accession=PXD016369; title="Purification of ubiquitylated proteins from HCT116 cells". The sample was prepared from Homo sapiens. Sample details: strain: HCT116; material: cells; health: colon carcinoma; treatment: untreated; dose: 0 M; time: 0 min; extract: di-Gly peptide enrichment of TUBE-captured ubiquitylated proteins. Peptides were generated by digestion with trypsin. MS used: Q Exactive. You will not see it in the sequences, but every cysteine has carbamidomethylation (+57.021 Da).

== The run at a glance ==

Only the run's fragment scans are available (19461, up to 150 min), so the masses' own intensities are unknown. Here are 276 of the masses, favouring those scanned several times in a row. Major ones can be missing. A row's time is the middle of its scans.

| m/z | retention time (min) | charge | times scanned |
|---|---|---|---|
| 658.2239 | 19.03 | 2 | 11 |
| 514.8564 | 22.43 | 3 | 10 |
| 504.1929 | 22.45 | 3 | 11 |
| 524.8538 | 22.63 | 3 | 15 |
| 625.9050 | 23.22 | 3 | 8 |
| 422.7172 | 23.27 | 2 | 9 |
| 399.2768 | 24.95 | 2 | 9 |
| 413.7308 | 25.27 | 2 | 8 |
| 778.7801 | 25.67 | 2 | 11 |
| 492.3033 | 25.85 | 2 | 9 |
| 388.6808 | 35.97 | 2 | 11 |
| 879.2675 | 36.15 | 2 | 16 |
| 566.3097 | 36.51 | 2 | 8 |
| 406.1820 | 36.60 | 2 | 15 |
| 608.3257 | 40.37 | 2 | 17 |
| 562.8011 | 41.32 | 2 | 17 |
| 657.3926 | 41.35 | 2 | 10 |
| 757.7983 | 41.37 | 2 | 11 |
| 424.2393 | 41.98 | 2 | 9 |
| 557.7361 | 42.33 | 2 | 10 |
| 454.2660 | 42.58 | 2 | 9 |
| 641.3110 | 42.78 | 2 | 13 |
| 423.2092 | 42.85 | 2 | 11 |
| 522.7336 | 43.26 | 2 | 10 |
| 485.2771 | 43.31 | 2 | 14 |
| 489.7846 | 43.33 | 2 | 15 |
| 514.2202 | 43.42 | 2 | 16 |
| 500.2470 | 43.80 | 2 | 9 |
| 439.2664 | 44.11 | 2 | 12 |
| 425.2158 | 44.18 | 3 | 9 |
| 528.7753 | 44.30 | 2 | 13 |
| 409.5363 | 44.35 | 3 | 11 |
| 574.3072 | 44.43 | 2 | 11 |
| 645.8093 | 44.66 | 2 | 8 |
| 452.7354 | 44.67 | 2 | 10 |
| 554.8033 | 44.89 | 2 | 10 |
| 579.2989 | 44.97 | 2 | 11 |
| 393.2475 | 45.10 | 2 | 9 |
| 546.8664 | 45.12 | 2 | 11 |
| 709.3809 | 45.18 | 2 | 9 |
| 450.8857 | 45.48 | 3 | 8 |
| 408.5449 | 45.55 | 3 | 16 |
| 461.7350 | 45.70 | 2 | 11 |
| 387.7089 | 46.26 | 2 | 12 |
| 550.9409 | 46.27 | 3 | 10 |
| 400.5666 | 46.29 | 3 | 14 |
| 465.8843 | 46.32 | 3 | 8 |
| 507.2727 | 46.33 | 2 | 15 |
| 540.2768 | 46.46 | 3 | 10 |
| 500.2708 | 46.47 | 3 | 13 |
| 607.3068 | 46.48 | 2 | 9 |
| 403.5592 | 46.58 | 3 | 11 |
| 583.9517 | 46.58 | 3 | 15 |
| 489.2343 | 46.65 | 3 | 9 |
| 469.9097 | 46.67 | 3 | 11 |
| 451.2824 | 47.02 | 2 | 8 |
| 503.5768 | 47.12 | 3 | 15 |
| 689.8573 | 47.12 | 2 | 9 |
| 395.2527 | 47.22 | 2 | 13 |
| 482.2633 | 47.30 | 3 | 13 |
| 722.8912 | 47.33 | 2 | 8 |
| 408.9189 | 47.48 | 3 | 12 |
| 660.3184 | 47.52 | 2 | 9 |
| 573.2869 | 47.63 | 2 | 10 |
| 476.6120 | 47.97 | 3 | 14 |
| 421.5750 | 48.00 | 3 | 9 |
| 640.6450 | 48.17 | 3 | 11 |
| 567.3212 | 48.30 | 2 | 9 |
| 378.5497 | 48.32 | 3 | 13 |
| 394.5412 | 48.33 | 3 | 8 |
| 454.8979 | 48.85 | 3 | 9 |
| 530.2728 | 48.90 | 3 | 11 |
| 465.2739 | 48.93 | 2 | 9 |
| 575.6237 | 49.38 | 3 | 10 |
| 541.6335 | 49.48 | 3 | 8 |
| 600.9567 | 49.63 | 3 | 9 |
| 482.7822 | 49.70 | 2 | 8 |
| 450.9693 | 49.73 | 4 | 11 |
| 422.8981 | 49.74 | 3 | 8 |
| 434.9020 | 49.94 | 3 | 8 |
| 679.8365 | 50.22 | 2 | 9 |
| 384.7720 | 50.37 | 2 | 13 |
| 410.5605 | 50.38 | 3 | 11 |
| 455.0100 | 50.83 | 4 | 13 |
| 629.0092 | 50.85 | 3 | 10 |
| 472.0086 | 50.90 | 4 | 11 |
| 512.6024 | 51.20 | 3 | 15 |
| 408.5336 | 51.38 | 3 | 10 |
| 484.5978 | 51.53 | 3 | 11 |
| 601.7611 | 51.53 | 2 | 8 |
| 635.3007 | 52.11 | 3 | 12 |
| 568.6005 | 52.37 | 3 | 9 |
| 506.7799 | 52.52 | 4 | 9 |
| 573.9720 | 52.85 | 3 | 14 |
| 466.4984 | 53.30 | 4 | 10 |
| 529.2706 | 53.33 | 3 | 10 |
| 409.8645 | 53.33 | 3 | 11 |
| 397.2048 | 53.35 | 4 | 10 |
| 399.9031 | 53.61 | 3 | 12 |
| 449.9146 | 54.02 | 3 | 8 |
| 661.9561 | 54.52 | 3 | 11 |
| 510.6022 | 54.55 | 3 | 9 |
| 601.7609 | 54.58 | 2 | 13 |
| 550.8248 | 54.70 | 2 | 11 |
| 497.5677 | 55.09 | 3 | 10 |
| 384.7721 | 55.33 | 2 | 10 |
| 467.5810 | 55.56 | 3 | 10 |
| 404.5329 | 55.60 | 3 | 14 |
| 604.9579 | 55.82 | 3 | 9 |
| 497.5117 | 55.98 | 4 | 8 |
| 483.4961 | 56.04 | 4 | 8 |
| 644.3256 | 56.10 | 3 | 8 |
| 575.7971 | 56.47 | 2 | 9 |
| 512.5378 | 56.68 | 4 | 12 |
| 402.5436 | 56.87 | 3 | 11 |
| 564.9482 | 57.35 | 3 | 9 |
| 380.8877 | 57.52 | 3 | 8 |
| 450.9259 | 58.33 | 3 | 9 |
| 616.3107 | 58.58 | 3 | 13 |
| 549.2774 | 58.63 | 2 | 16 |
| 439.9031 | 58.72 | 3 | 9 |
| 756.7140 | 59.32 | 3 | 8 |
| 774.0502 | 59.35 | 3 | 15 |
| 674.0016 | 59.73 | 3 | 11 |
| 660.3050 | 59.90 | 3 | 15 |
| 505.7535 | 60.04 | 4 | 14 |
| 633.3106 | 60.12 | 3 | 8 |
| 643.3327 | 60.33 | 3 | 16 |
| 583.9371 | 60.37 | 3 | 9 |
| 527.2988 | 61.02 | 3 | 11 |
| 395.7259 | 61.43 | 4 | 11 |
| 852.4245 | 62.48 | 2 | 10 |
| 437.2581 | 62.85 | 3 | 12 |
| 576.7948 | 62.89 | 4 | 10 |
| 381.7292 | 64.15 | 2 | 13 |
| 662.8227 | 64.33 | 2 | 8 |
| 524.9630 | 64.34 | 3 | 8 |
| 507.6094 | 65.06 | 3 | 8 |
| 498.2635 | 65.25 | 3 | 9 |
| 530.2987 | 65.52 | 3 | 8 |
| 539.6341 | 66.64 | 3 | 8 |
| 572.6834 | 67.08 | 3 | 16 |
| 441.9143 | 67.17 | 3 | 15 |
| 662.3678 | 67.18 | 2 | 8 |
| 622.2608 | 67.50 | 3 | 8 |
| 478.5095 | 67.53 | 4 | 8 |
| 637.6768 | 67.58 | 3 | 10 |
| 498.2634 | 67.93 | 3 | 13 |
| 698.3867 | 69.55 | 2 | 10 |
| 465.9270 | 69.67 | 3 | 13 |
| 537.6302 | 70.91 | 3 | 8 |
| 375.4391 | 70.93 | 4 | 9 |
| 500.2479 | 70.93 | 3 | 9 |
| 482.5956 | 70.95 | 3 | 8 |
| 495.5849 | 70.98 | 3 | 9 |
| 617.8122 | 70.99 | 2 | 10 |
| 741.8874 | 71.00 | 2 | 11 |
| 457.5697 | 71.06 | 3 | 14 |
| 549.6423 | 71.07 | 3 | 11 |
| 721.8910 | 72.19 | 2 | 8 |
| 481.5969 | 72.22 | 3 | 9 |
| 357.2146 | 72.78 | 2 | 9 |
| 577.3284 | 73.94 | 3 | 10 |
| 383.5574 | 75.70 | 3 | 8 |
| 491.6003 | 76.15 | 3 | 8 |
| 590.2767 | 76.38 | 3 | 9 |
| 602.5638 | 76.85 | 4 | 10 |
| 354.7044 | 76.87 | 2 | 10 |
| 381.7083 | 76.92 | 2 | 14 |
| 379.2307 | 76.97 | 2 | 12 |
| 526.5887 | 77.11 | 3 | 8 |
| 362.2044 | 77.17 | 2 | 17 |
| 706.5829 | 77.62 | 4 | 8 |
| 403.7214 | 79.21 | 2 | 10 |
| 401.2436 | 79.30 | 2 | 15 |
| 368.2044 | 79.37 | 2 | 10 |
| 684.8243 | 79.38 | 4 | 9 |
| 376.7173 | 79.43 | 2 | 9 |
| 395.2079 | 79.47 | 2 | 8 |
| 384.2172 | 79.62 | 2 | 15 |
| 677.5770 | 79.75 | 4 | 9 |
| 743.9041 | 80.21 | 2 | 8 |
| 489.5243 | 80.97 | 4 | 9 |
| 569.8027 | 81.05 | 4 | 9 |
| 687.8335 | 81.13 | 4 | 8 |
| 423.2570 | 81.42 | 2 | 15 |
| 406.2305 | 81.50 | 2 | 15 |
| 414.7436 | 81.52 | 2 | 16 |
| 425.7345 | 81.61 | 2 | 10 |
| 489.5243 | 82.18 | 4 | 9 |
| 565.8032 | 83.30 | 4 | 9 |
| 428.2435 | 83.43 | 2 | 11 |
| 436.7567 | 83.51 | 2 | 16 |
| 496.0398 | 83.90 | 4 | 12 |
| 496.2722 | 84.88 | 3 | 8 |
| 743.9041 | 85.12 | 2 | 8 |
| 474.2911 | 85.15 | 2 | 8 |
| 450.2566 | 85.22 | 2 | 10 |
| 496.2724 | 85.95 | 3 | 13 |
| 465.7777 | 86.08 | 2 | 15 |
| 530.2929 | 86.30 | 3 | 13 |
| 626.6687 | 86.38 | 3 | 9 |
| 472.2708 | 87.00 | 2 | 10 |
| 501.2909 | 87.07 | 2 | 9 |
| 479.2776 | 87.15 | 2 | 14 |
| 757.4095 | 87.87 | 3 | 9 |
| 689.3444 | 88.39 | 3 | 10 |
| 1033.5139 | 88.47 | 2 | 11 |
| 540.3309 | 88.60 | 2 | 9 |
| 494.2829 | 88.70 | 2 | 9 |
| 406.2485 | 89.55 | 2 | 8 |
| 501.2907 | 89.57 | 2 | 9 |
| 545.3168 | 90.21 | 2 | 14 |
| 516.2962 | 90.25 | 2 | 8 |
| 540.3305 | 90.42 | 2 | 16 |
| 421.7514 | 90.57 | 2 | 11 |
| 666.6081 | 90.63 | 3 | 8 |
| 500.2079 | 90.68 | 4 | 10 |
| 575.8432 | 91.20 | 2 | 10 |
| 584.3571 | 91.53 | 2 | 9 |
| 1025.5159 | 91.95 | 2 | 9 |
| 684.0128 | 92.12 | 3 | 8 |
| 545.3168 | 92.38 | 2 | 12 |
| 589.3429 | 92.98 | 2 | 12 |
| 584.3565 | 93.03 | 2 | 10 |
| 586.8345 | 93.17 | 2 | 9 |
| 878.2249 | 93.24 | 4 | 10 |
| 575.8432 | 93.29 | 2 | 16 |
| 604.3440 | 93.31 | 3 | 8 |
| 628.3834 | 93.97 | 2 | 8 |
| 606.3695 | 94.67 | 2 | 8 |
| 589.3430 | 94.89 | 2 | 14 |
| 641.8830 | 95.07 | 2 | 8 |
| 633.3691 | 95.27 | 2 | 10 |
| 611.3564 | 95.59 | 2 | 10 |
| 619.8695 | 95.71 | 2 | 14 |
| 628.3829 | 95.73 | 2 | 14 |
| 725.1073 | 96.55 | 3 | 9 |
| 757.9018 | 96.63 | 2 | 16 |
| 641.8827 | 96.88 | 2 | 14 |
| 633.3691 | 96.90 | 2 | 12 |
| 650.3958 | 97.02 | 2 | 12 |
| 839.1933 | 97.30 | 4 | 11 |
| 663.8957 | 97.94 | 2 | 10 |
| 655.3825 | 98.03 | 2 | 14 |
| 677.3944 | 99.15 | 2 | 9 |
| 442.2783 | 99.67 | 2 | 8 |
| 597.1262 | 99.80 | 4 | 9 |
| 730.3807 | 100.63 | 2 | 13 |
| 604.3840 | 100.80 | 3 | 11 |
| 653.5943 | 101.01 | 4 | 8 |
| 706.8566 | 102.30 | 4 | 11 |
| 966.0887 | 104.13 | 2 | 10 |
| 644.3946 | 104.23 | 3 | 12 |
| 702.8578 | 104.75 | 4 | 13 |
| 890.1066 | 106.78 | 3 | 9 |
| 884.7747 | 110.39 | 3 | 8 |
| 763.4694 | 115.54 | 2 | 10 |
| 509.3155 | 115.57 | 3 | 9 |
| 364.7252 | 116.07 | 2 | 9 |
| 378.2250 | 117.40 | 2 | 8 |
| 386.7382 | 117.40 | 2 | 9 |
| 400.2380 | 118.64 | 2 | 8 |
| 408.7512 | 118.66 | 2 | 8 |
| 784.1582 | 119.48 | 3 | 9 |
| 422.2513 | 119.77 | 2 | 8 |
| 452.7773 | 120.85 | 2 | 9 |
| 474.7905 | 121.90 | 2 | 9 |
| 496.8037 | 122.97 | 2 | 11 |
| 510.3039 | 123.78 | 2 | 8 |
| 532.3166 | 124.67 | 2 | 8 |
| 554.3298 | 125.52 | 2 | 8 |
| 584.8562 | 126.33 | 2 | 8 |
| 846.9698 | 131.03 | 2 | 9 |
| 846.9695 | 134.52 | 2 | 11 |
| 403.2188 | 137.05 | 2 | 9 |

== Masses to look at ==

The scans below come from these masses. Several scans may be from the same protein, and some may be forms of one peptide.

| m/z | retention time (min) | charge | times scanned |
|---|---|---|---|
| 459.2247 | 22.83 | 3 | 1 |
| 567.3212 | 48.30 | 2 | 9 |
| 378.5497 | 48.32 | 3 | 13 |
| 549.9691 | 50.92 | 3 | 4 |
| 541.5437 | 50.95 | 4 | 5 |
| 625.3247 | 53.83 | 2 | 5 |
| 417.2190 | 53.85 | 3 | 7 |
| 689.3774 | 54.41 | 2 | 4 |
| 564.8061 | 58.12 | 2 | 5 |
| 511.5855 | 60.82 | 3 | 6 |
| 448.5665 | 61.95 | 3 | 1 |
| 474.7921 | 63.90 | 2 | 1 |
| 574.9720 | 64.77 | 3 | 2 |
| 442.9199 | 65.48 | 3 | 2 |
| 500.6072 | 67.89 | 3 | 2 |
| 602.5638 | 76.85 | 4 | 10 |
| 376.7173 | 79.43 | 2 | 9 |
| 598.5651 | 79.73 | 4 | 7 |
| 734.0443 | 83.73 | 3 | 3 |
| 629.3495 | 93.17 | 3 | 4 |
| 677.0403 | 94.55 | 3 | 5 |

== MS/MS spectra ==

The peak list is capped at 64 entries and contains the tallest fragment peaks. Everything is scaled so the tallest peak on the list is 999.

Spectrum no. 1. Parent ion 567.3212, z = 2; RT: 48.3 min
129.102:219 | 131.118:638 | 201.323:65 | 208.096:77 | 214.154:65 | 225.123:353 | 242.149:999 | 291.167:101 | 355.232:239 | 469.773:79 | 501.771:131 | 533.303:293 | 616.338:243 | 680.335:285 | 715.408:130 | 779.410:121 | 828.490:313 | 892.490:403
Peptide call: LQLVM[Oxidation]K[GG]SGK, 0.99
Protein: Large ribosomal subunit protein eL30 (RPL30, P62888)
Assignments:
129.102:219 y1-H2O | 131.118:638 ? | 201.323:65 ? | 208.096:77 ? | 214.154:65 a2 | 225.123:353 b2-NH3 | 242.149:999 b2 | 291.167:101 y3 | 355.232:239 b3 | 469.773:79 ? | 501.771:131 y8-H2O++ | 533.303:293 y4 | 616.338:243 y5-CH4SO | 680.335:285 y5 | 715.408:130 y6-CH4SO | 779.410:121 y6 | 828.490:313 y7-CH4SO | 892.490:403 y7

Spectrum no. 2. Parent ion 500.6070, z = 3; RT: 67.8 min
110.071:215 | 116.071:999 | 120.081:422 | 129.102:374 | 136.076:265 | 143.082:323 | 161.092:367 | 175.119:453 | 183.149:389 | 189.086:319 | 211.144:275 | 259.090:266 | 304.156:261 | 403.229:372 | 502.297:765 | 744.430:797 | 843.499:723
Peptide call: STEEPIVK[GG]VVER, 0.99
Protein: Cullin-3 (CUL3, Q13618)
Assignments:
110.071:215 ? | 116.071:999 ? | 120.081:422 ? | 129.102:374 ? | 136.076:265 ? | 143.082:323 ? | 161.092:367 a2 | 175.119:453 y1 | 183.149:389 internal PI-CO | 189.086:319 b2 | 211.144:275 internal PI | 259.090:266 internal EE | 304.156:261 y2 | 403.229:372 y3 | 502.297:765 y4 | 744.430:797 y5 | 843.499:723 y6

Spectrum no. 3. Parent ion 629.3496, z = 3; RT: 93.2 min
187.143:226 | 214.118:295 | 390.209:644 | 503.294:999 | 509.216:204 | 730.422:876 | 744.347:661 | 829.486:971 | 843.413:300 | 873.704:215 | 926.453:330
Peptide call: TK[GG]GVDEVTIVNILTNR, 0.90
Protein: Annexin A2 (ANXA2, P07355)
Assignments:
187.143:226 ? | 214.118:295 internal VN | 390.209:644 y3 | 503.294:999 y4 | 509.216:204 ? | 730.422:876 y6 | 744.347:661 b6 | 829.486:971 y7 | 843.413:300 b7 | 873.704:215 ? | 926.453:330 b8-H2O

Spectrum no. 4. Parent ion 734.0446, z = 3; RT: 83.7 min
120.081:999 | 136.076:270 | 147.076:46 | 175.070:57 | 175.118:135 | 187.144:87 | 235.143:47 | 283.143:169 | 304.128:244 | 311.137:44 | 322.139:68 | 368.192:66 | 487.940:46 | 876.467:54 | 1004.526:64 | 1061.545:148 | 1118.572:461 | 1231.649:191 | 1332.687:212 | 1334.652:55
Peptide call: SSFYVNGLTLGGQK[GG]CSVIR, 0.99
Protein: Profilin-1 (PFN1, P07737)
Assignments:
120.081:999 imm F | 136.076:270 imm Y | 147.076:46 a2 | 175.070:57 b2 | 175.118:135 y1 | 187.144:87 ? | 235.143:47 ? | 283.143:169 internal FY-CO | 304.128:244 b3-H2O | 311.137:44 internal FY | 322.139:68 b3 | 368.192:66 ? | 487.940:46 ? | 876.467:54 y6 | 1004.526:64 y7 | 1061.545:148 y8 | 1118.572:461 y9 | 1231.649:191 y10 | 1332.687:212 y11 | 1334.652:55 ?

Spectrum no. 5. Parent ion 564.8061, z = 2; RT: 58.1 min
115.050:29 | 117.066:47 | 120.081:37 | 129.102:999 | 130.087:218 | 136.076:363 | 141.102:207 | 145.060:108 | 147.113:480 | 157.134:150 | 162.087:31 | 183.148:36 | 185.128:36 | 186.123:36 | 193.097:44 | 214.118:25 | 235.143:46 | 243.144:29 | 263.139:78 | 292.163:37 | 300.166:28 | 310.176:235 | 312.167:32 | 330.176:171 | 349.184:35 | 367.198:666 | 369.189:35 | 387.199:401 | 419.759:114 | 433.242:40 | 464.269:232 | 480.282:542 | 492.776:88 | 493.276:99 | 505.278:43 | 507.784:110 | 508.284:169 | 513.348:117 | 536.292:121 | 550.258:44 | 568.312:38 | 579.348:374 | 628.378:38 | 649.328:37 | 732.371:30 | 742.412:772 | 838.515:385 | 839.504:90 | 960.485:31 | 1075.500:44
Peptide call: SGK[GG]YVLGYK, 0.99
Protein: Large ribosomal subunit protein eL30 (RPL30, P62888)
Assignments:
115.050:29 ? | 117.066:47 a2 | 120.081:37 ? | 129.102:999 y1-H2O | 130.087:218 y1-NH3 | 136.076:363 imm Y | 141.102:207 ? | 145.060:108 b2 | 147.113:480 y1 | 157.134:150 ? | 162.087:31 ? | 183.148:36 ? | 185.128:36 ? | 186.123:36 ? | 193.097:44 ? | 214.118:25 ? | 235.143:46 internal YV-CO | 243.144:29 ? | 263.139:78 internal YV | 292.163:37 y2-H2O | 300.166:28 internal GK[GG] | 310.176:235 y2 | 312.167:32 ? | 330.176:171 ? | 349.184:35 y3-H2O | 367.198:666 y3 | 369.189:35 b3-H2O | 387.199:401 b3 | 419.759:114 ? | 433.242:40 internal YVLG | 464.269:232 ? | 480.282:542 y4 | 492.776:88 y7++ | 493.276:99 y7++ M+1 | 505.278:43 internal K[GG]YV | 507.784:110 ? | 508.284:169 ? | 513.348:117 ? | 536.292:121 ? | 550.258:44 b4 | 568.312:38 ? | 579.348:374 y5 | 628.378:38 ? | 649.328:37 b5 | 732.371:30 ? | 742.412:772 y6 | 838.515:385 ? | 839.504:90 ? | 960.485:31 ? | 1075.500:44 ?

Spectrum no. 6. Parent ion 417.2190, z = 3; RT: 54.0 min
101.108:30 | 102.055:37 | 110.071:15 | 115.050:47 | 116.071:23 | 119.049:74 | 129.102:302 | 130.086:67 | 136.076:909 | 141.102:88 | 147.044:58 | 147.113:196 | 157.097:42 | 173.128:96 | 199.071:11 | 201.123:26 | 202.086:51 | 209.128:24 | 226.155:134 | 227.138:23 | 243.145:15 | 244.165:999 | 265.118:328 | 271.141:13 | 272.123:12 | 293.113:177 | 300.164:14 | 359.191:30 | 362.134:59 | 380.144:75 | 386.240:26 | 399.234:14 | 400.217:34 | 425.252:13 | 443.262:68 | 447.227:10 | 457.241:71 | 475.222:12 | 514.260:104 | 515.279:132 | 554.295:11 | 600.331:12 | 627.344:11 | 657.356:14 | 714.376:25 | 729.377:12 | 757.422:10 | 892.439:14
Peptide call: YESLK[GG]GVDPK, 0.99
Protein: Large ribosomal subunit protein eL29 (RPL29, P47914)
Assignments:
101.108:30 imm K | 102.055:37 imm E | 110.071:15 ? | 115.050:47 ? | 116.071:23 ? | 119.049:74 ? | 129.102:302 y1-H2O | 130.086:67 y1-NH3 | 136.076:909 imm Y | 141.102:88 ? | 147.044:58 ? | 147.113:196 y1 | 157.097:42 internal GV | 173.128:96 internal SL-CO | 199.071:11 ? | 201.123:26 internal SL | 202.086:51 ? | 209.128:24 ? | 226.155:134 y2-H2O | 227.138:23 y2-NH3 | 243.145:15 ? | 244.165:999 y2 | 265.118:328 a2 | 271.141:13 ? | 272.123:12 internal GVD | 293.113:177 b2 | 300.164:14 internal K[GG]G | 359.191:30 y3 | 362.134:59 b3-H2O | 380.144:75 b3 | 386.240:26 ? | 399.234:14 internal K[GG]GV | 400.217:34 ? | 425.252:13 internal SLK[GG]-H2O | 443.262:68 internal SLK[GG] | 447.227:10 ? | 457.241:71 ? | 475.222:12 b4-H2O | 514.260:104 internal K[GG]GVD | 515.279:132 y5 | 554.295:11 ? | 600.331:12 ? | 627.344:11 ? | 657.356:14 ? | 714.376:25 ? | 729.377:12 ? | 757.422:10 y6 | 892.439:14 ?

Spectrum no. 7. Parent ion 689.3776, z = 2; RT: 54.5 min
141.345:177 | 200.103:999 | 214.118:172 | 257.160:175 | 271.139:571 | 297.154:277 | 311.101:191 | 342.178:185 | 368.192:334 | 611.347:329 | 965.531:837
Peptide call: AQAAAPASVPAQAPK, 0.90
Protein: Large ribosomal subunit protein eL29 (RPL29, P47914)
Assignments:
141.345:177 ? | 200.103:999 b2 | 214.118:172 internal AAA | 257.160:175 ? | 271.139:571 b3 | 297.154:277 internal PAQ | 311.101:191 ? | 342.178:185 b4 | 368.192:334 internal PAQA | 611.347:329 y6 | 965.531:837 y10

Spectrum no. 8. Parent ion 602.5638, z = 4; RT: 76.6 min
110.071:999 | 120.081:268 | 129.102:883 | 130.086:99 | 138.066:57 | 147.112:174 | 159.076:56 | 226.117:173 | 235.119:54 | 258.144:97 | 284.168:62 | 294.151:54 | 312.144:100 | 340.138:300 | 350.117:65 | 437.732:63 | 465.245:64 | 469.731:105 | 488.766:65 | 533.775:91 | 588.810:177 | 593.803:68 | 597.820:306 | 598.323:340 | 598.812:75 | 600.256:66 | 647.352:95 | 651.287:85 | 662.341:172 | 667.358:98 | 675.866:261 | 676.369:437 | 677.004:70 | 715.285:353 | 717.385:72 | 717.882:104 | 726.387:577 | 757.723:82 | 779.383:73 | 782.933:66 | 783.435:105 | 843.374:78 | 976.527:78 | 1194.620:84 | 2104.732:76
Peptide call: HW[Oxidation]M[Oxidation]LDKLTGVFAPRPSTGPHK, 0.65; or H[Oxidation]WM[Oxidation]LDKLTGVFAPRPSTGPHK, 0.10; or something else, 0.25
Same sequence; the site is what is uncertain.
Protein: Small ribosomal subunit protein eS4, X isoform (RPS4X, P62701) (or a close relative), if the peptide is right
Assignments (top candidate):
110.071:999 imm H | 120.081:268 imm F | 129.102:883 y1-H2O | 130.086:99 y1-NH3 | 138.066:57 ? | 147.112:174 y1 | 159.076:56 internal TG | 226.117:173 ? | 235.119:54 internal PH | 258.144:97 internal TGV | 284.168:62 y2 | 294.151:54 ? | 312.144:100 a2 | 340.138:300 b2 | 350.117:65 internal W[Oxidation]M[Oxidation] | 437.732:63 ? | 465.245:64 ? | 469.731:105 b7-H2O++ | 488.766:65 y9++ | 533.775:91 ? | 588.810:177 y11-H2O++ | 593.803:68 ? | 597.820:306 y11++ | 598.323:340 y11++ M+1 | 598.812:75 ? | 600.256:66 b4 | 647.352:95 y12++ | 651.287:85 b5-CH4SO | 662.341:172 ? | 667.358:98 y13-NH3++ | 675.866:261 y13++ | 676.369:437 ? | 677.004:70 ? | 715.285:353 b5 | 717.385:72 y14-H2O++ | 717.882:104 y14-NH3++ | 726.387:577 y14++ | 757.723:82 ? | 779.383:73 b6-CH4SO | 782.933:66 y15++ | 783.435:105 y15++ M+1 | 843.374:78 b6 | 976.527:78 y9 | 1194.620:84 y11 | 2104.732:76 ?

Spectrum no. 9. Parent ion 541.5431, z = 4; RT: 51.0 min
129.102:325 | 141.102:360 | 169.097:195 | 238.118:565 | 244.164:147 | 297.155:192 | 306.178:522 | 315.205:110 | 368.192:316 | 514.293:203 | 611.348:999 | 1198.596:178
Peptide call: AK[GG]DQTKAQAAAPASVPAQAPK, 0.60; or AKDQTK[GG]AQAAAPASVPAQAPK, 0.30
Same sequence; the site is what is uncertain.
Protein: Large ribosomal subunit protein eL29 (RPL29, P47914)
Assignments (top candidate):
129.102:325 y1-H2O | 141.102:360 internal AP-CO | 169.097:195 internal AP | 238.118:565 ? | 244.164:147 y2 | 297.155:192 b2-NH3 | 306.178:522 y6++ | 315.205:110 y3 | 368.192:316 internal PAQA | 514.293:203 y5 | 611.348:999 y6 | 1198.596:178 b11

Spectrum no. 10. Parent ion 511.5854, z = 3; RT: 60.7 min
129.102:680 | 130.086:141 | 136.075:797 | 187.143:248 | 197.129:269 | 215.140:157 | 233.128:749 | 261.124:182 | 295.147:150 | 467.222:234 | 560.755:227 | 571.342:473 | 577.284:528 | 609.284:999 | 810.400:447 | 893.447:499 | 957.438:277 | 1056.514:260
Peptide call: ITTPYM[Oxidation]TK[GG]YER, 0.99
Protein: DNA-directed RNA polymerases I, II, and III subunit RPABC2 (POLR2F, P61218)
Assignments:
129.102:680 ? | 130.086:141 ? | 136.075:797 imm Y | 187.143:248 a2 | 197.129:269 b2-H2O | 215.140:157 b2 | 233.128:749 internal PY-CO | 261.124:182 internal PY | 295.147:150 ? | 467.222:234 y3 | 560.755:227 y7++ | 571.342:473 ? | 577.284:528 y8-CH4SO++ | 609.284:999 y8++ | 810.400:447 y5 | 893.447:499 y6-CH4SO | 957.438:277 y6 | 1056.514:260 ?

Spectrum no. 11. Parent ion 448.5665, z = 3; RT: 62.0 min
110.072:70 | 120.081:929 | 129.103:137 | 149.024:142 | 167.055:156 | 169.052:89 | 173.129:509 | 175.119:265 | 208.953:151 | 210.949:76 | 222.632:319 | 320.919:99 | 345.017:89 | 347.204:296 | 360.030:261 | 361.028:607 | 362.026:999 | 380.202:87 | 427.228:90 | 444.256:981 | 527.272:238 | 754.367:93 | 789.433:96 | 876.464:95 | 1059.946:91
Peptide call: K[GG]HFPEFPATR, 0.99
Protein: Coiled-coil domain-containing protein 50 (CCDC50, Q8IVM0)
Assignments:
110.072:70 imm H | 120.081:929 imm F | 129.103:137 ? | 149.024:142 ? | 167.055:156 ? | 169.052:89 ? | 173.129:509 ? | 175.119:265 y1 | 208.953:151 ? | 210.949:76 ? | 222.632:319 y4++ | 320.919:99 ? | 345.017:89 ? | 347.204:296 y3 | 360.030:261 ? | 361.028:607 ? | 362.026:999 ? | 380.202:87 b2 | 427.228:90 y4-NH3 | 444.256:981 y4 | 527.272:238 b3 | 754.367:93 ? | 789.433:96 ? | 876.464:95 ? | 1059.946:91 ?

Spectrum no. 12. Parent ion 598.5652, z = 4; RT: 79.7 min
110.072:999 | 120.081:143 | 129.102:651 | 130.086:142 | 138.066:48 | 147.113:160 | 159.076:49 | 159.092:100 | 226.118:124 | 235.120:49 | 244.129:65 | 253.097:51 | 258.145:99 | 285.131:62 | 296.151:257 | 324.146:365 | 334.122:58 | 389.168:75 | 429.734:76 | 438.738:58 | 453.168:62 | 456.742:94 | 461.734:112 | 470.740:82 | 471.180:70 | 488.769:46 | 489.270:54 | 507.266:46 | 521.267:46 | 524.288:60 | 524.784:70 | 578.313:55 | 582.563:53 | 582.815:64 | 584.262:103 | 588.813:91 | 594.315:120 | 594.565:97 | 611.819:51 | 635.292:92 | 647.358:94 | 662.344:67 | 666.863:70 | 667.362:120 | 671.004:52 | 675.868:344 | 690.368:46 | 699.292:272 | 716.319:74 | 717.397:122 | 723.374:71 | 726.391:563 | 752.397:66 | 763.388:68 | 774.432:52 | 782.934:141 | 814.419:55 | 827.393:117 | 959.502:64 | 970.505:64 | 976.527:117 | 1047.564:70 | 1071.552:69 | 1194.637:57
Peptide call: HWM[Oxidation]LDKLTGVFAPRPSTGPHK, 0.99
Protein: Small ribosomal subunit protein eS4, X isoform (RPS4X, P62701) (or a close relative)
Assignments:
110.072:999 imm H | 120.081:143 imm F | 129.102:651 y1-H2O | 130.086:142 y1-NH3 | 138.066:48 ? | 147.113:160 y1 | 159.076:49 internal TG | 159.092:100 imm W | 226.118:124 ? | 235.120:49 internal PH | 244.129:65 internal DK | 253.097:51 ? | 258.145:99 internal TGV | 285.131:62 ? | 296.151:257 a2 | 324.146:365 b2 | 334.122:58 internal WM[Oxidation] | 389.168:75 ? | 429.734:76 ? | 438.738:58 ? | 453.168:62 b3-H2O | 456.742:94 ? | 461.734:112 b7-H2O++ | 470.740:82 b7++ | 471.180:70 b3 | 488.769:46 y9++ | 489.270:54 y9++ M+1 | 507.266:46 ? | 521.267:46 b8++ | 524.288:60 y10++ | 524.784:70 ? | 578.313:55 ? | 582.563:53 prec-CH4SO++++ | 582.815:64 prec-CH4SO++++ M+1 | 584.262:103 b4 | 588.813:91 y11-H2O++ | 594.315:120 prec-NH3++++ | 594.565:97 prec-NH3++++ M+1 | 611.819:51 ? | 635.292:92 b5-CH4SO | 647.358:94 y12++ | 662.344:67 ? | 666.863:70 y13-H2O++ | 667.362:120 y13-NH3++ | 671.004:52 b18+++ | 675.868:344 y13++ | 690.368:46 ? | 699.292:272 b5 | 716.319:74 ? | 717.397:122 ? | 723.374:71 y7 | 726.391:563 y14++ | 752.397:66 ? | 763.388:68 b6-CH4SO | 774.432:52 ? | 782.934:141 y15++ | 814.419:55 ? | 827.393:117 b6 | 959.502:64 y9-NH3 | 970.505:64 ? | 976.527:117 y9 | 1047.564:70 y10 | 1071.552:69 ? | 1194.637:57 y11

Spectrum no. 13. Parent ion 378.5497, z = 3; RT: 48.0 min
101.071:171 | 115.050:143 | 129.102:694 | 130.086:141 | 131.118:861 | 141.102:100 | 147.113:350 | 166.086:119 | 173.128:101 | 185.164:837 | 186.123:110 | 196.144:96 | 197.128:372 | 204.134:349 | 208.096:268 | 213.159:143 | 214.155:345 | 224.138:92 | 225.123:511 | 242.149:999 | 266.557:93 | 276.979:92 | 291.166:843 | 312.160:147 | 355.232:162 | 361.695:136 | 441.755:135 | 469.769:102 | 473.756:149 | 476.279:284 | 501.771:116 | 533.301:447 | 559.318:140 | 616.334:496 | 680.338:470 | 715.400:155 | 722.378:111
The same neutral mass as scan 1, at another charge and at about the same time. The peaks in common include scan 1's b2, b3, y3, y4 and y5.
Peptide call: LQLVM[Oxidation]K[GG]SGK, 0.99
Protein: Large ribosomal subunit protein eL30 (RPL30, P62888)
Assignments:
101.071:171 imm Q | 115.050:143 ? | 129.102:694 y1-H2O | 130.086:141 y1-NH3 | 131.118:861 ? | 141.102:100 ? | 147.113:350 y1 | 166.086:119 ? | 173.128:101 ? | 185.164:837 internal LV-CO | 186.123:110 y2-H2O | 196.144:96 ? | 197.128:372 ? | 204.134:349 y2 | 208.096:268 ? | 213.159:143 internal LV | 214.155:345 a2 | 224.138:92 b2-H2O | 225.123:511 b2-NH3 | 242.149:999 b2 | 266.557:93 ? | 276.979:92 ? | 291.166:843 y3 | 312.160:147 ? | 355.232:162 b3 | 361.695:136 ? | 441.755:135 ? | 469.769:102 ? | 473.756:149 ? | 476.279:284 ? | 501.771:116 y8-H2O++ | 533.301:447 y4 | 559.318:140 ? | 616.334:496 ? | 680.338:470 y5 | 715.400:155 ? | 722.378:111 ?

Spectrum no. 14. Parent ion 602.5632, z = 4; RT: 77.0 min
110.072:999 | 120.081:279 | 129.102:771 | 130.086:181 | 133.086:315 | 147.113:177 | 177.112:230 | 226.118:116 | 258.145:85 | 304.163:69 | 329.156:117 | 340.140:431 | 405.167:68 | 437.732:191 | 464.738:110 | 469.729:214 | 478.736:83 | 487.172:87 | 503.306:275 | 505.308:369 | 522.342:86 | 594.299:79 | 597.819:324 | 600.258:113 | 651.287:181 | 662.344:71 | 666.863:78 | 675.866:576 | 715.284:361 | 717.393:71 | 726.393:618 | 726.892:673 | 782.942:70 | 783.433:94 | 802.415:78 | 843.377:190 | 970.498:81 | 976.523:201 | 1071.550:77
Relative to scan 12, this peptide measures about 15.99 Da heavier. Shared peaks include that scan's y1, y9, y13++, y14++ and y15++. Shifted by that mass: scan 12's b2 to 340.140, b3 to 487.172, b4 to 600.258, b5 to 715.284, b6 to 843.377.
Peptide call: HW[Oxidation]M[Oxidation]LDKLTGVFAPRPSTGPHK, 0.60; or H[Oxidation]WM[Oxidation]LDKLTGVFAPRPSTGPHK, 0.15; or something else, 0.25
Same sequence; the site is what is uncertain.
Protein: Small ribosomal subunit protein eS4, X isoform (RPS4X, P62701) (or a close relative), if the peptide is right
Assignments (top candidate):
110.072:999 imm H | 120.081:279 imm F | 129.102:771 y1-H2O | 130.086:181 y1-NH3 | 133.086:315 ? | 147.113:177 y1 | 177.112:230 ? | 226.118:116 ? | 258.145:85 internal TGV | 304.163:69 internal GVF | 329.156:117 ? | 340.140:431 b2 | 405.167:68 ? | 437.732:191 ? | 464.738:110 ? | 469.729:214 b7-H2O++ | 478.736:83 b7++ | 487.172:87 b3 | 503.306:275 ? | 505.308:369 ? | 522.342:86 ? | 594.299:79 ? | 597.819:324 y11++ | 600.258:113 b4 | 651.287:181 b5-CH4SO | 662.344:71 ? | 666.863:78 y13-H2O++ | 675.866:576 y13++ | 715.284:361 b5 | 717.393:71 y14-H2O++ | 726.393:618 y14++ | 726.892:673 y14++ M+1 | 782.942:70 y15++ | 783.433:94 ? | 802.415:78 ? | 843.377:190 b6 | 970.498:81 ? | 976.523:201 y9 | 1071.550:77 ?

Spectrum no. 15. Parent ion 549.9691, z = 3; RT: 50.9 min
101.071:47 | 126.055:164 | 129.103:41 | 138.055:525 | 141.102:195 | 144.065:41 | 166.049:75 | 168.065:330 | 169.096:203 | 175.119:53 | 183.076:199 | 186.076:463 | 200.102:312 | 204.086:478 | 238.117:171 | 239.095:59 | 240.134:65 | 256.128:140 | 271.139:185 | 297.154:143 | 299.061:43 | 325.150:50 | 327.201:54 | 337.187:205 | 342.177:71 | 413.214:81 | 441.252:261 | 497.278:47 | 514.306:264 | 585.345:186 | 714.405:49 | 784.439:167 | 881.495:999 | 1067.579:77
Against scan 7, the neutral mass is about 270.14 Da heavier. The peaks in common include that scan's b2, b3 and b4. Moved by the same mass: scan 7's y6 to 881.495 (y7 here).
Peptide call: AQAAAPASVPAQAPK[GG]R, 0.99
Protein: Large ribosomal subunit protein eL29 (RPL29, P47914)
Assignments:
101.071:47 imm Q | 126.055:164 ? | 129.103:41 ? | 138.055:525 ? | 141.102:195 internal AP-CO | 144.065:41 ? | 166.049:75 ? | 168.065:330 ? | 169.096:203 internal AP | 175.119:53 y1 | 183.076:199 b2-NH3 | 186.076:463 ? | 200.102:312 b2 | 204.086:478 ? | 238.117:171 internal PAS-H2O | 239.095:59 ? | 240.134:65 internal AAP | 256.128:140 internal PAS | 271.139:185 b3 | 297.154:143 internal PAQ | 299.061:43 ? | 325.150:50 b4-NH3 | 327.201:54 ? | 337.187:205 ? | 342.177:71 b4 | 413.214:81 b5 | 441.252:261 y7++ | 497.278:47 y3-NH3 | 514.306:264 y3 | 585.345:186 y4 | 714.405:49 ? | 784.439:167 y6 | 881.495:999 y7 | 1067.579:77 ?

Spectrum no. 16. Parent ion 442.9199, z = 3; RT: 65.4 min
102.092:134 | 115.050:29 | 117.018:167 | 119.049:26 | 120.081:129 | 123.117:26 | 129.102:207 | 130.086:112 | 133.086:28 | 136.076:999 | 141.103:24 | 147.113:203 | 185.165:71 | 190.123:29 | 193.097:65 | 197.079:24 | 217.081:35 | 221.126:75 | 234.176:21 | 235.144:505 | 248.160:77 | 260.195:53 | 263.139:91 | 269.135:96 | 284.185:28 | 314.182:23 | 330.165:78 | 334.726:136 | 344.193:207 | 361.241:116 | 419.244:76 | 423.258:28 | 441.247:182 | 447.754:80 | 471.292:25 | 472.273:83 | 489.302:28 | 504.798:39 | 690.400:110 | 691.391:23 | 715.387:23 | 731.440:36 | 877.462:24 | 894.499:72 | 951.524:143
Peptide call: YVLGYK[GG]QTLK, 0.99
Protein: Large ribosomal subunit protein eL30 (RPL30, P62888)
Assignments:
102.092:134 ? | 115.050:29 ? | 117.018:167 ? | 119.049:26 ? | 120.081:129 ? | 123.117:26 ? | 129.102:207 y1-H2O | 130.086:112 y1-NH3 | 133.086:28 ? | 136.076:999 imm Y | 141.103:24 ? | 147.113:203 y1 | 185.165:71 ? | 190.123:29 ? | 193.097:65 ? | 197.079:24 ? | 217.081:35 ? | 221.126:75 ? | 234.176:21 ? | 235.144:505 a2 | 248.160:77 ? | 260.195:53 y2 | 263.139:91 b2 | 269.135:96 ? | 284.185:28 ? | 314.182:23 ? | 330.165:78 ? | 334.726:136 ? | 344.193:207 ? | 361.241:116 y3 | 419.244:76 ? | 423.258:28 ? | 441.247:182 ? | 447.754:80 y6++ | 471.292:25 y4-H2O | 472.273:83 y4-NH3 | 489.302:28 y4 | 504.798:39 ? | 690.400:110 ? | 691.391:23 ? | 715.387:23 ? | 731.440:36 y5 | 877.462:24 ? | 894.499:72 y6 | 951.524:143 y7

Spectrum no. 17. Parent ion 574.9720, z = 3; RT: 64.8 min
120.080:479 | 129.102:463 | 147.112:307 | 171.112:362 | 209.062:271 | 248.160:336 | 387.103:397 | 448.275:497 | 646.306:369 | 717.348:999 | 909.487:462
Peptide call: TK[GG]STGGAPTFNVTVTK, 0.90
Protein: Profilin-1 (PFN1, P07737)
Assignments:
120.080:479 imm F | 129.102:463 y1-H2O | 147.112:307 y1 | 171.112:362 ? | 209.062:271 ? | 248.160:336 y2 | 387.103:397 ? | 448.275:497 y4 | 646.306:369 b6 | 717.348:999 b7 | 909.487:462 y8

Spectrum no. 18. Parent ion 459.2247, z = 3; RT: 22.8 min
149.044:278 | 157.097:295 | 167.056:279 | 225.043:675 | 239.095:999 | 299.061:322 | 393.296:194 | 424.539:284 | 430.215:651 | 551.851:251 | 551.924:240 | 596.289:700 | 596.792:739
Peptide call: unidentified

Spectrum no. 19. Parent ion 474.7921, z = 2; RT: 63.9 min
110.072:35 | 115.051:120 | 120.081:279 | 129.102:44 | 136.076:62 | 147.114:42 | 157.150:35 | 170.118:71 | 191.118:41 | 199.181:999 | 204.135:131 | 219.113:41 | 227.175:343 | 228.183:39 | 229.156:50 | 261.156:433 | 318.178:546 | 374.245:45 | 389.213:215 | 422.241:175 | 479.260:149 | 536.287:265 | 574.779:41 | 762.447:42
Peptide call: no peptide assigned

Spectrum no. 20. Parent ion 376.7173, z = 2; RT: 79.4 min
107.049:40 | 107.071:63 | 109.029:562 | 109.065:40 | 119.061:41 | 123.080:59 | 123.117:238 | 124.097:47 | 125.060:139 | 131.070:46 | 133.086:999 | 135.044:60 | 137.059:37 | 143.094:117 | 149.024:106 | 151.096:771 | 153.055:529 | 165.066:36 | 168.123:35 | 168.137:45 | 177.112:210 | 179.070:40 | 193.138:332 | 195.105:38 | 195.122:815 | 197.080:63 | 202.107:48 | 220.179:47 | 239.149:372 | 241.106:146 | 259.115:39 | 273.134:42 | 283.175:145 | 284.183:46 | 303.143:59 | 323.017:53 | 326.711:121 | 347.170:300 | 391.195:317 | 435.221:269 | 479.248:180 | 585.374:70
Peptide call: no peptide assigned

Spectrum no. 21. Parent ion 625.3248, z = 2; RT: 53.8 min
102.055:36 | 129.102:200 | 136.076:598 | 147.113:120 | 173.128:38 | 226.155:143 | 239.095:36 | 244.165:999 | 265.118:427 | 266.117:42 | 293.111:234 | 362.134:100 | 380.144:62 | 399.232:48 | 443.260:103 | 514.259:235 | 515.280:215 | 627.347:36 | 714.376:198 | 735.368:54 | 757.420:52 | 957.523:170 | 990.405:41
The same neutral mass as scan 6, in a different charge state and at about the same time. Recurring here: scan 6's b2, b3, y1, y2, y5 and y6.
Peptide call: YESLK[GG]GVDPK, 0.99
Protein: Large ribosomal subunit protein eL29 (RPL29, P47914)
Assignments:
102.055:36 imm E | 129.102:200 y1-H2O | 136.076:598 imm Y | 147.113:120 y1 | 173.128:38 ? | 226.155:143 y2-H2O | 239.095:36 ? | 244.165:999 y2 | 265.118:427 a2 | 266.117:42 ? | 293.111:234 b2 | 362.134:100 b3-H2O | 380.144:62 b3 | 399.232:48 internal K[GG]GV | 443.260:103 internal SLK[GG] | 514.259:235 internal K[GG]GVD | 515.280:215 y5 | 627.347:36 ? | 714.376:198 ? | 735.368:54 b5 | 757.420:52 y6 | 957.523:170 y8 | 990.405:41 ?

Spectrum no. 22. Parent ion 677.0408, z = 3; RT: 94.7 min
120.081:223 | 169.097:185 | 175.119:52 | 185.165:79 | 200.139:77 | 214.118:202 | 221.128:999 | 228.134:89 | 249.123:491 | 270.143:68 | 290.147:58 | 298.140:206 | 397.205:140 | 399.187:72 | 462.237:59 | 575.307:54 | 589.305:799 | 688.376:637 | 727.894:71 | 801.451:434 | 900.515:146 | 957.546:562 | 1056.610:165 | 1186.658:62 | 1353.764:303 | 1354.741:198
Peptide call: TFVNITPAEVGVLVGK[GG]DR, 0.99
Protein: Profilin-1 (PFN1, P07737)
Assignments:
120.081:223 imm F | 169.097:185 internal PA | 175.119:52 y1 | 185.165:79 ? | 200.139:77 internal NI-CO | 214.118:202 internal VN | 221.128:999 a2 | 228.134:89 internal NI | 249.123:491 b2 | 270.143:68 internal TPA | 290.147:58 y2 | 298.140:206 internal PAE | 397.205:140 internal PAEV | 399.187:72 internal TPAE | 462.237:59 b4 | 575.307:54 b5 | 589.305:799 y4 | 688.376:637 y5 | 727.894:71 y13++ | 801.451:434 y6 | 900.515:146 y7 | 957.546:562 y8 | 1056.610:165 y9 | 1186.658:62 ? | 1353.764:303 y12 | 1354.741:198 ?

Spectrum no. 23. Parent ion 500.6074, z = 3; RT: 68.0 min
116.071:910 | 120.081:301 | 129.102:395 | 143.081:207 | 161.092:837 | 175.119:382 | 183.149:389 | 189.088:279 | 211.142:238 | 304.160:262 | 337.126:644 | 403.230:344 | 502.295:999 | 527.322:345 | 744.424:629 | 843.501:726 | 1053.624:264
Same precursor as scan 2 and at about the same time. Recurring here: that scan's b2, y1, y2, y3, y4, y5 and y6.
Peptide call: STEEPIVK[GG]VVER, 0.99
Protein: Cullin-3 (CUL3, Q13618)
Assignments:
116.071:910 ? | 120.081:301 ? | 129.102:395 ? | 143.081:207 ? | 161.092:837 a2 | 175.119:382 y1 | 183.149:389 internal PI-CO | 189.088:279 b2 | 211.142:238 internal PI | 304.160:262 y2 | 337.126:644 ? | 403.230:344 y3 | 502.295:999 y4 | 527.322:345 y8++ | 744.424:629 y5 | 843.501:726 y6 | 1053.624:264 y8

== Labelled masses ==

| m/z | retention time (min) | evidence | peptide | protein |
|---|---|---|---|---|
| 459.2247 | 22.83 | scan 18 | unknown | - |
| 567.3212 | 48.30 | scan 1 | LQLVM[Oxidation]K[GG]SGK | RPL30 |
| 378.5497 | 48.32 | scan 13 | LQLVM[Oxidation]K[GG]SGK | RPL30 |
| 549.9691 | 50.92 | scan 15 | AQAAAPASVPAQAPK[GG]R | RPL29 |
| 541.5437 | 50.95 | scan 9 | AK[GG]DQTKAQAAAPASVPAQAPK (site uncertain) | RPL29 |
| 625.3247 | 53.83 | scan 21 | YESLK[GG]GVDPK | RPL29 |
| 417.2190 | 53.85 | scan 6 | YESLK[GG]GVDPK | RPL29 |
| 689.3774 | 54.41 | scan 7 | AQAAAPASVPAQAPK | RPL29 |
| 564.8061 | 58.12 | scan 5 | SGK[GG]YVLGYK | RPL30 |
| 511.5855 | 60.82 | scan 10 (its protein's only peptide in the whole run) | ITTPYM[Oxidation]TK[GG]YER | POLR2F (rests on one peptide) |
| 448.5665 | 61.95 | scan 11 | K[GG]HFPEFPATR | CCDC50 |
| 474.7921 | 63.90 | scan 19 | unknown | - |
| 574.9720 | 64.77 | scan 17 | TK[GG]STGGAPTFNVTVTK | PFN1 |
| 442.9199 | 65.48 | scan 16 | YVLGYK[GG]QTLK | RPL30 |
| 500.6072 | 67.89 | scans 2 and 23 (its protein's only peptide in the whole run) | STEEPIVK[GG]VVER | CUL3 (rests on one peptide) |
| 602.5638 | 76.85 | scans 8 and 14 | HW[Oxidation]M[Oxidation]LDKLTGVFAPRPSTGPHK (uncertain) | RPS4X (or a close relative), if the peptide is right |
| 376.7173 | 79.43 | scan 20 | unknown | - |
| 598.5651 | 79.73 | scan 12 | HWM[Oxidation]LDKLTGVFAPRPSTGPHK | RPS4X (or a close relative) |
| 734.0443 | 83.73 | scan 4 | SSFYVNGLTLGGQK[GG]CSVIR | PFN1 |
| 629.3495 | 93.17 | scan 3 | TK[GG]GVDEVTIVNILTNR | ANXA2 |
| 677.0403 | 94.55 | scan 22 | TFVNITPAEVGVLVGK[GG]DR | PFN1 |

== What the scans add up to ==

- Scans 1, 5, 13 and 16: 3 peptides of Large ribosomal subunit protein eL30 (RPL30, P62888). These scans cover residues 18-36 of its 115 residues.
- Scans 4, 17 and 22: 3 peptides of Profilin-1 (PFN1, P07737). These scans cover residues 39-75 and 90-105 of its 140 residues.
- Scans 6, 7, 9, 15 and 21: 4 peptides of Large ribosomal subunit protein eL29 (RPL29, P47914). These scans cover residues 29-38 and 129-150 of its 159 residues.